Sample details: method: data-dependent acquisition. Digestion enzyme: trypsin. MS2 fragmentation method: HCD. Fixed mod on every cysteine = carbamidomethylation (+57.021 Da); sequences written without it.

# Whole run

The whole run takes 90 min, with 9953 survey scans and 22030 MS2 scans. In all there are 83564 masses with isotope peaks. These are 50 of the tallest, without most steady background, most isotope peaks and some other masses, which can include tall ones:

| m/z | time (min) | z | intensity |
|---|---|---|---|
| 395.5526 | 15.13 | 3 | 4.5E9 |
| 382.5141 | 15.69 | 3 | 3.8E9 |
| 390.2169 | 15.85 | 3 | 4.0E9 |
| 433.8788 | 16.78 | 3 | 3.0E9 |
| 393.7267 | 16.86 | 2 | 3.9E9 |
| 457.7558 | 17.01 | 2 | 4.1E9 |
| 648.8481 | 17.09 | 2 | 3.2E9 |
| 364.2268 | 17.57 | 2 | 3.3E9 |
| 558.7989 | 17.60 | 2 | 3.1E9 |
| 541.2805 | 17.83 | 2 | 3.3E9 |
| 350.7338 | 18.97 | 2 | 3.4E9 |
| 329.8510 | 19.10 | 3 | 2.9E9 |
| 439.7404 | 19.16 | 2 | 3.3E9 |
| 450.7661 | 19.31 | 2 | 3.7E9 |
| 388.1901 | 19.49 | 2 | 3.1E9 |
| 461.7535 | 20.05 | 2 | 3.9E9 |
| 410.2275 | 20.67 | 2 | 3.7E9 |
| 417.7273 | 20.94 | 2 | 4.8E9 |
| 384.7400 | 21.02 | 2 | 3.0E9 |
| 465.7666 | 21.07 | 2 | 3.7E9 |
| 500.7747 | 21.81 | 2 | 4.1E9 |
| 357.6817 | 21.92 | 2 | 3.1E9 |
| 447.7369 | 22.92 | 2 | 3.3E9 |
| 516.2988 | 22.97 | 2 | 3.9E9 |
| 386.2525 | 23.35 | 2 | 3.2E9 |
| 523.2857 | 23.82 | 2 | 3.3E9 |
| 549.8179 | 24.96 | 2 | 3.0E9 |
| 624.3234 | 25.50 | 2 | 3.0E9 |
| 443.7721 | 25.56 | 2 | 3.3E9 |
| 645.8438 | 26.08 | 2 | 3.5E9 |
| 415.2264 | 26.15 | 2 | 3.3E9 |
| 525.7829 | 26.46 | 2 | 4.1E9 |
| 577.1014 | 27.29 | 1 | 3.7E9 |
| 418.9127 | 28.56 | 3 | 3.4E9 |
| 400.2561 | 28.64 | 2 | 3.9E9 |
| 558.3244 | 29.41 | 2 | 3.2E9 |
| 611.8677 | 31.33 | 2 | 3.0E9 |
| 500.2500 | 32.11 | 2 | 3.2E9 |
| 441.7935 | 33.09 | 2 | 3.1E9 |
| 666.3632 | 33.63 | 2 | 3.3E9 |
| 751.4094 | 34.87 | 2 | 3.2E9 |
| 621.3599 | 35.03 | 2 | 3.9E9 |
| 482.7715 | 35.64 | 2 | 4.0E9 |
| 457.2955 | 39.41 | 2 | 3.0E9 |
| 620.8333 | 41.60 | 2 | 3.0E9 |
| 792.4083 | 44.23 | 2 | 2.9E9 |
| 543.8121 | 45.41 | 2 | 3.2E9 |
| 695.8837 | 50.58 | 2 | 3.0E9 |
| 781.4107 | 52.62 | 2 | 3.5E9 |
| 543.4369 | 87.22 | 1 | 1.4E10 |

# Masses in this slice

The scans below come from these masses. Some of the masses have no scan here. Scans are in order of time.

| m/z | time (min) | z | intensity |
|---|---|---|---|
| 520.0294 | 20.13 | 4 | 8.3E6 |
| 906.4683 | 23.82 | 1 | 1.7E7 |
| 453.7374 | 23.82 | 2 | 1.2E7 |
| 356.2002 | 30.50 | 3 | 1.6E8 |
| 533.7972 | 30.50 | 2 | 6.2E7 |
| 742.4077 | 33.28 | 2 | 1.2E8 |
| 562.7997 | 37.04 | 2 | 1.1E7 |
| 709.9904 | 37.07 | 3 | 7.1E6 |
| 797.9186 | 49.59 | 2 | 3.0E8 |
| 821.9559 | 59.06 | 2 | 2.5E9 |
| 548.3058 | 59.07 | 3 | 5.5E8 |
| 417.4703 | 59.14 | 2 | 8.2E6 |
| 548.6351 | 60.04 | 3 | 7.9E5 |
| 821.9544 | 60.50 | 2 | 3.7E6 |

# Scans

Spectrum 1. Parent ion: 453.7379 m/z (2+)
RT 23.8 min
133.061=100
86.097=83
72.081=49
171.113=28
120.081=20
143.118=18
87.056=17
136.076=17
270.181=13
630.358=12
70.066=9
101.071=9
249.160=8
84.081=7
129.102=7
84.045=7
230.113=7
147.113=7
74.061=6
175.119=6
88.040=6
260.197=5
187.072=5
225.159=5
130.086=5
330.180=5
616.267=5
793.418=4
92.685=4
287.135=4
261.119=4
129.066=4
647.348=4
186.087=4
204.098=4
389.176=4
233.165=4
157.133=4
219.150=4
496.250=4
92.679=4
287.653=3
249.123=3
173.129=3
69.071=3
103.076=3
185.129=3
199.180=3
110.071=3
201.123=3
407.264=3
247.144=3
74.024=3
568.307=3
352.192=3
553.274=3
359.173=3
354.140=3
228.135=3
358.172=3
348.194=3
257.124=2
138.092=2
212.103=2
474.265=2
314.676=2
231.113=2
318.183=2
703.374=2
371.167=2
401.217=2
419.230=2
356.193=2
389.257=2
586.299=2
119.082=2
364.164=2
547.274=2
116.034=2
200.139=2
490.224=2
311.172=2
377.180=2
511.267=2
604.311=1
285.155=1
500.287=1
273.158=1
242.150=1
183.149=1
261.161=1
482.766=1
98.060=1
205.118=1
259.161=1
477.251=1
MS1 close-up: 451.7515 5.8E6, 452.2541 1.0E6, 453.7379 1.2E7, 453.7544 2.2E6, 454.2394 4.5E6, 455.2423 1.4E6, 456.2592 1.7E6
Peak assignments:
| m/z | ion |
|---|---|
| 133.061 | y1+ +N |
| 204.098 | y2+ +A |
| 261.119 | y3+ +G |
| 389.176 | y4+ +Q |
| 490.224 | y5+ +T |
| 171.113 | b2+ +VA |
| 270.181 | b3+ +V |
| 703.374 | b7+ |
| 116.034 | y1-NH3+ |
| 186.087 | y2-H2O+ |
| 187.072 | y2-NH3+ |
| 371.167 | y4-H2O+ |
| 500.287 | b5-H2O+ |
| 143.118 | a2+ |
| 257.124 | QGA internal |
| 287.135 | TQG internal |
| 318.183 | AVF internal |
| 330.180 | VFT-H2O internal |
| 348.194 | VFT internal |
| 358.172 | TQGA internal |
| 359.173 | FTQ-H2O internal |
| 377.180 | FTQ internal |
| 419.230 | AVFT internal |
| 72.081 | V immonium |
| 74.061 | T immonium |
| 84.045 | Q-NH3 immonium |
| 87.056 | N immonium |
| 101.071 | Q immonium |
| 120.081 | F immonium |
First choice: VAVFTQGAN, 0.99

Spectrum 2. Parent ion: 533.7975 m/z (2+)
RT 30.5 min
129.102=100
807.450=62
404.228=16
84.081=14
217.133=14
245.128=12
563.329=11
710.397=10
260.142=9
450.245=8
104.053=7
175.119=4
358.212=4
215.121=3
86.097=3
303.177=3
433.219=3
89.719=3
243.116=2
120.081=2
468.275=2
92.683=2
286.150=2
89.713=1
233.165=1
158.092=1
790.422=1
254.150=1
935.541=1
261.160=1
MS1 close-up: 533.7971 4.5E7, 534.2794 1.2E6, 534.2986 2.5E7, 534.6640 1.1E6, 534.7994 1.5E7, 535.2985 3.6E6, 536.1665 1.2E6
Peak assignments:
| m/z | ion |
|---|---|
| 175.119 | y1+ +R |
| 303.177 | y3+ +GA |
| 450.245 | y4+ +F |
| 563.329 | y5+ +I |
| 710.397 | y6+ +F |
| 807.450 | y7+ +P |
| 404.228 | y7++ |
| 935.541 | y8+ +K |
| 468.275 | y8++ |
| 260.142 | b2+ +MK |
| 158.092 | y1-NH3+ |
| 286.150 | y3-NH3+ |
| 433.219 | y4-NH3+ |
| 790.422 | y7-NH3+ |
| 243.116 | b2-NH3+ |
| 217.133 | PF-CO internal |
| 233.165 | FI-CO internal |
| 245.128 | PF internal |
| 261.160 | FI internal |
| 358.212 | PFI internal |
| 84.081 | K-NH3 immonium |
| 86.097 | L/I immonium |
| 104.053 | M immonium |
| 120.081 | F immonium |
First choice: MKPFIFGAR, 0.99

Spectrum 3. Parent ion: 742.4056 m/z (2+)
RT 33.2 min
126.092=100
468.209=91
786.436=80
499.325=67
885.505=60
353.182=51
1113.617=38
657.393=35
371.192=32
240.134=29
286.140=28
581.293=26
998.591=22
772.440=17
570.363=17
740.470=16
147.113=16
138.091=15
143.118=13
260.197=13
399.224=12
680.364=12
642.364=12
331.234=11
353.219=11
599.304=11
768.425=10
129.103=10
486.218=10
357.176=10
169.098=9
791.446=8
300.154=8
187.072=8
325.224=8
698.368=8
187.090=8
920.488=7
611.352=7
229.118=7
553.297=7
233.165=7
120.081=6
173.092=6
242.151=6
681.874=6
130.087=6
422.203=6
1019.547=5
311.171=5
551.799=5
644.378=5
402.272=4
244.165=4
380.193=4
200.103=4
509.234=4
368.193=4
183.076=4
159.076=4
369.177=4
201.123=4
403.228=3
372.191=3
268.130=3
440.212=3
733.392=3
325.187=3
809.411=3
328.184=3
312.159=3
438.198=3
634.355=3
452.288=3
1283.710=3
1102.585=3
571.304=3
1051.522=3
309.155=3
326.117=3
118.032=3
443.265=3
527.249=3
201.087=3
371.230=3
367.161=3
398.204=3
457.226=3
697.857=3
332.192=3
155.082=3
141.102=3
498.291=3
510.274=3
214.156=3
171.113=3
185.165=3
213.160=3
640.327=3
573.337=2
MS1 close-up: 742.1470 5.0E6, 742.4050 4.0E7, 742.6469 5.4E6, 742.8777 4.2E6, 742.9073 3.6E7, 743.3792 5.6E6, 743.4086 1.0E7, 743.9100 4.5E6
Peak assignments:
| m/z | ion |
|---|---|
| 147.113 | y1+ +K |
| 260.197 | y2+ +L |
| 331.234 | y3+ +A |
| 402.272 | y4+ +A |
| 499.325 | y5+ +P |
| 570.363 | y6+ +A |
| 657.393 | y7+ +S |
| 786.436 | y8+ +E |
| 885.505 | y9+ +V |
| 998.591 | y10+ +L |
| 1113.617 | y11+ +D |
| 642.364 | y12++ +K[Acetyl] |
| 201.087 | b2+ +EA |
| 371.192 | b3+ +K[Acetyl] |
| 486.218 | b4+ +D |
| 599.304 | b5+ +L |
| 698.368 | b6+ +V |
| 129.103 | y1-H2O+ |
| 130.087 | y1-NH3+ |
| 768.425 | y8-H2O+ |
| 183.076 | b2-H2O+ |
| 353.182 | b3-H2O+ |
| 468.209 | b4-H2O+ |
| 581.293 | b5-H2O+ |
| 680.364 | b6-H2O+ |
| 809.411 | b7-H2O+ |
| 173.092 | a2+ |
| 733.392 | parent-H2O++ |
| 141.102 | AP-CO internal |
| 159.076 | SA internal |
| 169.098 | AP internal |
| 185.165 | LV-CO internal |
| 201.123 | DL-CO internal |
| 213.160 | LV internal |
| 214.156 | AK[Acetyl]-CO internal |
| 229.118 | DL internal |
| 240.134 | APA internal |
| 242.151 | AK[Acetyl] internal |
| 286.140 | K[Acetyl]D internal |
| 311.171 | APAA internal |
| 328.184 | DLV internal |
| 353.219 | PAAL internal |
| 357.176 | AK[Acetyl]D internal |
| 399.224 | K[Acetyl]DL internal |
| 457.226 | DLVE internal |
| 498.291 | K[Acetyl]DLV internal |
| 126.092 | K(ac)-NH3 immonium |
| 143.118 | K(ac) immonium |
First choice: EAK[Acetyl]DLVESAPAALK, 0.90

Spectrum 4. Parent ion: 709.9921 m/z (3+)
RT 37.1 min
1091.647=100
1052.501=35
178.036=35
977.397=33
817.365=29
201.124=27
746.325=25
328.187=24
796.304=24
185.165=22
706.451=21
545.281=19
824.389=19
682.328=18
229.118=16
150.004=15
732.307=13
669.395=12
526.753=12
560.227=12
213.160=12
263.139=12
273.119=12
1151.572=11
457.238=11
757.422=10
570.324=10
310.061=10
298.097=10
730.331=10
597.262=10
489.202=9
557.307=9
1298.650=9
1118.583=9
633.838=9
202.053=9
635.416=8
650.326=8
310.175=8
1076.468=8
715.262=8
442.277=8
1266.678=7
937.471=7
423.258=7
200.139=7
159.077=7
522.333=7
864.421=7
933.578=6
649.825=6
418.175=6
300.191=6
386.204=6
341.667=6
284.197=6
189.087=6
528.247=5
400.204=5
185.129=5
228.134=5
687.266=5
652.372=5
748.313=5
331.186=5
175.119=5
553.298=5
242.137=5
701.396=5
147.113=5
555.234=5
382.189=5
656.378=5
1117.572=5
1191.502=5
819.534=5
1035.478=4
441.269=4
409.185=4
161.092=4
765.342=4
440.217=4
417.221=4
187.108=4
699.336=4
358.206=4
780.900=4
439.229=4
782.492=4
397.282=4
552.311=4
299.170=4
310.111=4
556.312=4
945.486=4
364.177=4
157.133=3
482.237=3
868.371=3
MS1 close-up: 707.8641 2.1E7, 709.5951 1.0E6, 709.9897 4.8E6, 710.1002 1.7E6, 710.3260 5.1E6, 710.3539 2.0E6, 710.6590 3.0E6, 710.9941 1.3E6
Peak assignments:
| m/z | ion |
|---|---|
| 263.139 | y2+ +PF |
| 400.204 | y3+ +H |
| 560.227 | y4+ +C |
| 730.331 | y5+ +K[Acetyl] |
| 817.365 | y6+ +S |
| 409.185 | y6++ |
| 977.397 | y7+ +C |
| 489.202 | y7++ |
| 1076.468 | y8+ +V |
| 1191.502 | y9+ +D |
| 189.087 | b2+ +ST |
| 482.237 | b5+ +VGH |
| 597.262 | b6+ +D |
| 824.389 | b8+ +LN |
| 937.471 | b9+ +L |
| 1052.501 | b10+ +D |
| 526.753 | b10++ |
| 1151.572 | b11+ +V |
| 382.189 | y3-H2O+ |
| 1035.478 | b10-NH3+ |
| 161.092 | a2+ |
| 328.187 | LDV internal |
| 418.175 | CSK[Acetyl] internal |
| 555.234 | SK[Acetyl]CH internal |
First choice: STVGHDLNLDVCSK[Acetyl]CHPF, 0.99

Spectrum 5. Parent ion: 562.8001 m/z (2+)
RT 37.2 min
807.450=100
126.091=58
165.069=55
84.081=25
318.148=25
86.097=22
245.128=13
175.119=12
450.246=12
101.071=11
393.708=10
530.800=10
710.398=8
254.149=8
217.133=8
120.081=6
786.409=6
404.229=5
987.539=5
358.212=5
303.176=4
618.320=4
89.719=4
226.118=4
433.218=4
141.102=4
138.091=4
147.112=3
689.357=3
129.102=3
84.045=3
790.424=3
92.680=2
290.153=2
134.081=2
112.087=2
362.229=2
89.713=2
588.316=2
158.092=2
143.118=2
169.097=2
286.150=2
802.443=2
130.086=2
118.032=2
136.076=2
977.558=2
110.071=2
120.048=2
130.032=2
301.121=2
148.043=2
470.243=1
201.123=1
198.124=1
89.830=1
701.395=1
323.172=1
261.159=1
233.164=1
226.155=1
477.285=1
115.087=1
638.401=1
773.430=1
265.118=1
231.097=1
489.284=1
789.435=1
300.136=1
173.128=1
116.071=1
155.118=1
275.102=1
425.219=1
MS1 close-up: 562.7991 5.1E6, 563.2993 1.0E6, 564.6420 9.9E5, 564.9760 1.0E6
Against scan 2, this peptide measures about 58.01 Da heavier. Recurring here: scan 2's y1+, y3+, y4+, y6+, y7+ and y7++. Shifted by that mass: that scan's b2+ to 318.148.
Peak assignments:
| m/z | ion |
|---|---|
| 175.119 | y1+ +R |
| 303.176 | y3+ +GA |
| 450.246 | y4+ +F |
| 710.398 | y6+ +FI |
| 807.450 | y7+ +P |
| 404.229 | y7++ |
| 977.558 | y8+ +K[Acetyl] |
| 489.284 | y8++ |
| 318.148 | b2+ +M[Oxidation]K[Acetyl] |
| 158.092 | y1-NH3+ |
| 286.150 | y3-NH3+ |
| 433.218 | y4-NH3+ |
| 790.424 | y7-NH3+ |
| 254.149 | b2-CH4SO+ |
| 300.136 | b2-H2O+ |
| 301.121 | b2-NH3+ |
| 120.048 | a1+ |
| 290.153 | a2+ |
| 530.800 | parent-CH4SO++ |
| 217.133 | PF-CO internal |
| 233.164 | FI-CO internal |
| 245.128 | PF internal |
| 261.159 | FI internal |
| 358.212 | PFI internal |
| 86.097 | L/I immonium |
| 112.087 | R-NH3 immonium |
| 120.081 | F immonium |
| 126.091 | K(ac)-NH3 immonium |
| 143.118 | K(ac) immonium |
First choice: M[Oxidation]K[Acetyl]PFIFGAR, 0.90

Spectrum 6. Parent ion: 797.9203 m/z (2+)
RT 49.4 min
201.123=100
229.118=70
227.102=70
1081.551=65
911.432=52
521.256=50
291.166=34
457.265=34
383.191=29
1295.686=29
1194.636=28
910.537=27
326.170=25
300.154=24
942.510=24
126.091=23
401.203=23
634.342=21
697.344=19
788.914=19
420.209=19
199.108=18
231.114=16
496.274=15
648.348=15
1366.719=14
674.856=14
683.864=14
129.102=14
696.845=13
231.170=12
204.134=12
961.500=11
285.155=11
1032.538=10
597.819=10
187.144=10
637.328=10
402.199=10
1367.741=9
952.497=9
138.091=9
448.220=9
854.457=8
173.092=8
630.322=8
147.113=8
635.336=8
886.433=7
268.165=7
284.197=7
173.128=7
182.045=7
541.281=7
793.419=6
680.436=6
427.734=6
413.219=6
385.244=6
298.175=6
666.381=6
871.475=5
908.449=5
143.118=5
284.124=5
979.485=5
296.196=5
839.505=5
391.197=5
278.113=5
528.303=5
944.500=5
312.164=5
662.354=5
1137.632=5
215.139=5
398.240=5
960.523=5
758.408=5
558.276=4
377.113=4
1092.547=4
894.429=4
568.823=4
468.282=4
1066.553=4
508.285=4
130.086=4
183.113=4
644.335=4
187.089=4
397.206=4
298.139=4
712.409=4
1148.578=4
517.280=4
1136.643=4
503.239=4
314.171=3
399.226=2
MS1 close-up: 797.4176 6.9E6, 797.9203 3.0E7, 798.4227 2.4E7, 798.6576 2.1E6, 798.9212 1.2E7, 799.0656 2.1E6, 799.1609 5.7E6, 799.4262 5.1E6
Peak assignments:
| m/z | ion |
|---|---|
| 147.113 | y1+ +K |
| 204.134 | y2+ +G |
| 291.166 | y3+ +S |
| 420.209 | y4+ +E |
| 521.256 | y5+ +T |
| 634.342 | y6+ +I |
| 1081.551 | y9+ +K[Acetyl]NY |
| 541.281 | y9++ |
| 1194.636 | y10+ +L |
| 597.819 | y10++ |
| 1295.686 | y11+ +T |
| 648.348 | y11++ |
| 1366.719 | y12+ +A |
| 683.864 | y12++ |
| 229.118 | b2+ +DI |
| 300.154 | b3+ +A |
| 401.203 | b4+ +T |
| 961.500 | b8+ |
| 129.102 | y1-H2O+ |
| 130.086 | y1-NH3+ |
| 402.199 | y4-H2O+ |
| 674.856 | y12-H2O++ |
| 383.191 | b4-H2O+ |
| 496.274 | b5-H2O+ |
| 666.381 | b6-H2O+ |
| 201.123 | a2+ |
| 788.914 | parent-H2O++ |
| 173.092 | AT internal |
| 187.144 | TL-CO internal |
| 215.139 | TL internal |
| 278.113 | NY internal |
| 284.197 | LK[Acetyl] internal |
| 285.155 | K[Acetyl]N internal |
| 385.244 | TLK[Acetyl] internal |
| 391.197 | NYI internal |
| 398.240 | LK[Acetyl]N internal |
| 448.220 | K[Acetyl]NY internal |
| 126.091 | K(ac)-NH3 immonium |
| 143.118 | K(ac) immonium |
First choice: DIATLK[Acetyl]NYITESGK, 0.90

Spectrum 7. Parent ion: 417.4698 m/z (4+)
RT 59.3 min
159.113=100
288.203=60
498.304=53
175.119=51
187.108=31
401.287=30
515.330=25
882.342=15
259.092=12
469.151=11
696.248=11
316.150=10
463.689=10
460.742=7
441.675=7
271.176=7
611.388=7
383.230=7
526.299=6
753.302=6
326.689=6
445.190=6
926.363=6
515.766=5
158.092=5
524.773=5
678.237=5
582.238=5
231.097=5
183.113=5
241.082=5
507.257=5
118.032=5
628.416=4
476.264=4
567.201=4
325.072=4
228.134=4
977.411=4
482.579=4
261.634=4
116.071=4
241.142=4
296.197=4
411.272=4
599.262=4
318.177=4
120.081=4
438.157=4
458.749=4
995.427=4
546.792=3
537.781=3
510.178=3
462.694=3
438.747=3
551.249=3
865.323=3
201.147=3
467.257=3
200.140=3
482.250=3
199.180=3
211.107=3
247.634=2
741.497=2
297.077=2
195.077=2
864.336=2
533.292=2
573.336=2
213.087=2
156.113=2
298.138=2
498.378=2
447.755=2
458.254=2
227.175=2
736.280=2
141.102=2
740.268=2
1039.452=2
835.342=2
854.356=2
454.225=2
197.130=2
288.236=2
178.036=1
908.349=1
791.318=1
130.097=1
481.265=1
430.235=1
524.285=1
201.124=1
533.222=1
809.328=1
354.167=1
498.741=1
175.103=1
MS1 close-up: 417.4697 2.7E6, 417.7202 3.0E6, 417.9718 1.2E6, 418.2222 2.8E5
Peak assignments:
| m/z | ion |
|---|---|
| 175.119 | y1+ +R |
| 288.203 | y2+ +L |
| 401.287 | y3+ +L |
| 201.147 | y3++ |
| 515.330 | y4+ +N |
| 628.416 | y5+ +L |
| 741.497 | y6+ +L |
| 187.108 | b2+ +SV |
| 316.150 | b3+ +E |
| 469.151 | b4+ +E[Cation:Al] |
| 582.238 | b5+ +L |
| 926.363 | b8+ +NTE |
| 1039.452 | b9+ +L |
| 158.092 | y1-NH3+ |
| 271.176 | y2-NH3+ |
| 498.304 | y4-NH3+ |
| 611.388 | y5-NH3+ |
| 298.138 | b3-H2O+ |
| 908.349 | b8-H2O+ |
| 159.113 | a2+ |
| 199.180 | LL-CO internal |
| 200.140 | LN-CO internal |
| 213.087 | TE-H2O internal |
| 227.175 | LL internal |
| 228.134 | LN internal |
| 231.097 | TE internal |
| 510.178 | EE[Cation:Al]LN internal |
First choice: SVEELNTELLNLLR with an aluminium ion in place of three protons (+23.958 Da); the site is not settled, 0.90

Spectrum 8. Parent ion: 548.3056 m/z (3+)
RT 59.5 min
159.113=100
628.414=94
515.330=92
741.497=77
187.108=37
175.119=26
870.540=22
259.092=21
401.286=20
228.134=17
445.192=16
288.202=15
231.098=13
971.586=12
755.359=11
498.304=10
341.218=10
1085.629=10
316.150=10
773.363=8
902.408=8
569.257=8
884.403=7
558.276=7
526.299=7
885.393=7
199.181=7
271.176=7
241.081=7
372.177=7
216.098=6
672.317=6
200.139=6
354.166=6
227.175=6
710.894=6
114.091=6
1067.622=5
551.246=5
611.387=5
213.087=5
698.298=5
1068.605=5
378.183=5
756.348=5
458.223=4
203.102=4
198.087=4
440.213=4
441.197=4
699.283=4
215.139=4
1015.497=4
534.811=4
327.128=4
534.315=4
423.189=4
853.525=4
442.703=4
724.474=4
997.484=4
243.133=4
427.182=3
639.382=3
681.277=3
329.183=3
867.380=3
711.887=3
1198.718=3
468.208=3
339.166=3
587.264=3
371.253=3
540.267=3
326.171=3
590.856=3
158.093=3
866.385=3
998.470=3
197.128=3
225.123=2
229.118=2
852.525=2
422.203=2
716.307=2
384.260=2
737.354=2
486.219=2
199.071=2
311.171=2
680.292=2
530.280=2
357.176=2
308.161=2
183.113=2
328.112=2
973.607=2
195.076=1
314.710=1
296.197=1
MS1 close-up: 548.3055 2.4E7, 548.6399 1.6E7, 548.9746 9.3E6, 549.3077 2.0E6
Against scan 7, this peptide measures about 23.96 Da lighter. The peaks in common include scan 7's b2+, b3+, y1+, y2+, y3+, y4+, y5+ and y6+. Shifted by that mass: scan 7's b4+ to 445.192, b5+ to 558.276, b8+ to 902.408, b9+ to 1015.497.
Peak assignments:
| m/z | ion |
|---|---|
| 175.119 | y1+ +R |
| 288.202 | y2+ +L |
| 401.286 | y3+ +L |
| 515.330 | y4+ +N |
| 628.414 | y5+ +L |
| 314.710 | y5++ |
| 741.497 | y6+ +L |
| 371.253 | y6++ |
| 870.540 | y7+ +E |
| 971.586 | y8+ +T |
| 1085.629 | y9+ +N |
| 1198.718 | y10+ +L |
| 187.108 | b2+ +SV |
| 316.150 | b3+ +E |
| 445.192 | b4+ +E |
| 558.276 | b5+ +L |
| 672.317 | b6+ +N |
| 773.363 | b7+ +T |
| 902.408 | b8+ +E |
| 1015.497 | b9+ +L |
| 158.093 | y1-NH3+ |
| 271.176 | y2-NH3+ |
| 384.260 | y3-NH3+ |
| 498.304 | y4-NH3+ |
| 611.387 | y5-NH3+ |
| 724.474 | y6-NH3+ |
| 852.525 | y7-H2O+ |
| 1067.622 | y9-H2O+ |
| 1068.605 | y9-NH3+ |
| 534.315 | y9-H2O++ |
| 590.856 | y10-H2O++ |
| 427.182 | b4-H2O+ |
| 540.267 | b5-H2O+ |
| 755.359 | b7-H2O+ |
| 884.403 | b8-H2O+ |
| 997.484 | b9-H2O+ |
| 998.470 | b9-NH3+ |
| 159.113 | a2+ |
| 530.280 | a5+ |
| 198.087 | NT-H2O internal |
| 199.181 | LL-CO internal |
| 200.139 | LN-CO internal |
| 203.102 | TE-CO internal |
| 213.087 | TE-H2O internal |
| 215.139 | EL-CO internal |
| 216.098 | NT internal |
| 225.123 | EL-H2O internal |
| 227.175 | LL internal |
| 228.134 | LN internal |
| 229.118 | VE internal |
| 231.098 | TE internal |
| 241.081 | EE-H2O internal |
| 243.133 | EL internal |
| 259.092 | EE internal |
| 311.171 | LNT-H2O internal |
| 329.183 | LNT internal |
| 339.166 | ELN-H2O internal |
| 341.218 | LLN internal |
| 354.166 | EEL-H2O internal |
| 357.176 | ELN internal |
| 372.177 | EEL internal |
| 458.223 | ELNT internal |
| 486.219 | EELN internal |
First choice: SVEELNTELLNLLR, 0.99

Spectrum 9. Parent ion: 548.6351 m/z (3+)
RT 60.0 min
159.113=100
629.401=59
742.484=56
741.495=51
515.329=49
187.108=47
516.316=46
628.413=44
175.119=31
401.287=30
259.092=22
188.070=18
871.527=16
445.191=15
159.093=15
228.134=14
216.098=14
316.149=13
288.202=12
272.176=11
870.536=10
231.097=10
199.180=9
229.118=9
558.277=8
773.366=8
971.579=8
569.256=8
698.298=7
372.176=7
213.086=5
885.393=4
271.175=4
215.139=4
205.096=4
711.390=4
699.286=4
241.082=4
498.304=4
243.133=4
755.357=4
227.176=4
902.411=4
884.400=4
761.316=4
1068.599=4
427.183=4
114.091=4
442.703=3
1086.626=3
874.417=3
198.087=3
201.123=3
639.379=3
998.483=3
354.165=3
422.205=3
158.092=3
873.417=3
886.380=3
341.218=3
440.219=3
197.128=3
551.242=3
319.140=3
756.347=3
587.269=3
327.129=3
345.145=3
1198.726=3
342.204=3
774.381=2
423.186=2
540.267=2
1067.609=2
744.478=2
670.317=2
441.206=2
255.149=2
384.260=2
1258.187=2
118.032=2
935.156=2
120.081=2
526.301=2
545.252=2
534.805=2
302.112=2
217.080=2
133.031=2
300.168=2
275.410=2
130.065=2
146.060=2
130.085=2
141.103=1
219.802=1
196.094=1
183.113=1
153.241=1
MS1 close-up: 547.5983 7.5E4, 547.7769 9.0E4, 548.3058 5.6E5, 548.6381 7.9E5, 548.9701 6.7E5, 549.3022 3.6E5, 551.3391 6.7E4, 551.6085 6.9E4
Peak assignments:
| m/z | ion |
|---|---|
| 175.119 | y1+ +R |
| 288.202 | y2+ +L |
| 401.287 | y3+ +L |
| 515.329 | y4+ +N |
| 628.413 | y5+ +L |
| 741.495 | y6+ +L |
| 870.536 | y7+ +E |
| 971.579 | y8+ +T |
| 1198.726 | y10+ +LN |
| 187.108 | b2+ +SV |
| 316.149 | b3+ +E |
| 445.191 | b4+ +E |
| 558.277 | b5+ +L |
| 773.366 | b7+ +NT |
| 902.411 | b8+ +E |
| 158.092 | y1-NH3+ |
| 271.175 | y2-NH3+ |
| 384.260 | y3-NH3+ |
| 498.304 | y4-NH3+ |
| 1067.609 | y9-H2O+ |
| 1068.599 | y9-NH3+ |
| 534.805 | y9-NH3++ |
| 427.183 | b4-H2O+ |
| 540.267 | b5-H2O+ |
| 755.357 | b7-H2O+ |
| 756.347 | b7-NH3+ |
| 884.400 | b8-H2O+ |
| 159.113 | a2+ |
| 874.417 | a8+ |
| 198.087 | NT-H2O internal |
| 199.180 | LL-CO internal |
| 201.123 | VE-CO internal |
| 213.086 | TE-H2O internal |
| 215.139 | EL-CO internal |
| 216.098 | NT internal |
| 227.176 | LL internal |
| 228.134 | LN internal |
| 229.118 | VE internal |
| 231.097 | TE internal |
| 241.082 | EE-H2O internal |
| 243.133 | EL internal |
| 259.092 | EE internal |
| 341.218 | LLN internal |
| 354.165 | EEL-H2O internal |
| 372.176 | EEL internal |
First choice: SVEELNTELLNLLR picked at isotope +1, 0.55; else SVEELNTELLN[Deamidated]LLR, 0.30

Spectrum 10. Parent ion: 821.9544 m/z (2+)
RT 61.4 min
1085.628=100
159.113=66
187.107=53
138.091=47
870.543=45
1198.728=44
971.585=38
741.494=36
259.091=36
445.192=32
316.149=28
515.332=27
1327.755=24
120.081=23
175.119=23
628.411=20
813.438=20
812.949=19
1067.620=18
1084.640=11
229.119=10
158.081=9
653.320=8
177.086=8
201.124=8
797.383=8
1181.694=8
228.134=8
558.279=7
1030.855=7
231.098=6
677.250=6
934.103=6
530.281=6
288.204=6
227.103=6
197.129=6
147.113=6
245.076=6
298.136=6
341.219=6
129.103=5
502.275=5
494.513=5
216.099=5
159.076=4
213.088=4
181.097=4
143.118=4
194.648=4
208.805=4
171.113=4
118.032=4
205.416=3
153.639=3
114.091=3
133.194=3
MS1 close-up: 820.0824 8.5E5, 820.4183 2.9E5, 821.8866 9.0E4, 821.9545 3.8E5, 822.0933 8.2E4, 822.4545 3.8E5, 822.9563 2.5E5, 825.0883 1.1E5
The same neutral mass as scan 8, at another charge, but 2 min later. The peaks in common include scan 8's y2+, y4+, y5+, y6+, y7+, y8+, y9+ and y10+.
Peak assignments:
| m/z | ion |
|---|---|
| 175.119 | y1+ +R |
| 288.204 | y2+ +L |
| 515.332 | y4+ +NL |
| 628.411 | y5+ +L |
| 741.494 | y6+ +L |
| 870.543 | y7+ +E |
| 971.585 | y8+ +T |
| 1085.628 | y9+ +N |
| 1198.728 | y10+ +L |
| 1327.755 | y11+ +E |
| 187.107 | b2+ +SV |
| 316.149 | b3+ +E |
| 445.192 | b4+ +E |
| 558.279 | b5+ +L |
| 1067.620 | y9-H2O+ |
| 1181.694 | y10-NH3+ |
| 298.136 | b3-H2O+ |
| 159.113 | a2+ |
| 530.281 | a5+ |
| 812.949 | parent-H2O++ |
| 813.438 | parent-NH3++ |
| 201.124 | VE-CO internal |
| 213.088 | TE-H2O internal |
| 216.099 | NT internal |
| 228.134 | LN internal |
| 229.119 | VE internal |
| 231.098 | TE internal |
| 259.091 | EE internal |
| 341.219 | LLN internal |
First choice: SVEELNTELLNLLR, 0.99

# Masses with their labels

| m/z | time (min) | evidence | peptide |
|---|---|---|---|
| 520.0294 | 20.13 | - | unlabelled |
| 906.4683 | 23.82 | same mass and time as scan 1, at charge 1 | VAVFTQGAN |
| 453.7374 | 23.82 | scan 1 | VAVFTQGAN |
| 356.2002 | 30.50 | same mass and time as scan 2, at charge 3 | MKPFIFGAR |
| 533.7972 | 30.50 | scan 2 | MKPFIFGAR |
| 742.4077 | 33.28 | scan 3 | EAK[Acetyl]DLVESAPAALK |
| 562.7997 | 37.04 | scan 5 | M[Oxidation]K[Acetyl]PFIFGAR |
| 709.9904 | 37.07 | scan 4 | STVGHDLNLDVCSK[Acetyl]CHPF |
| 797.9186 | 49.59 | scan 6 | DIATLK[Acetyl]NYITESGK |
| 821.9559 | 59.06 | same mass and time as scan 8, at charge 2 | SVEELNTELLNLLR |
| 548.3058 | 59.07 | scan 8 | SVEELNTELLNLLR |
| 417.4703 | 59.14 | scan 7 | SVEELNTELLNLLR, carrying an aluminium ion in place of three protons (+23.958 Da) at an undetermined site |
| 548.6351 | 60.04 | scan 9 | SVEELNTELLNLLR picked at isotope +1 (uncertain) |
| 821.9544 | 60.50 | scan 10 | SVEELNTELLNLLR |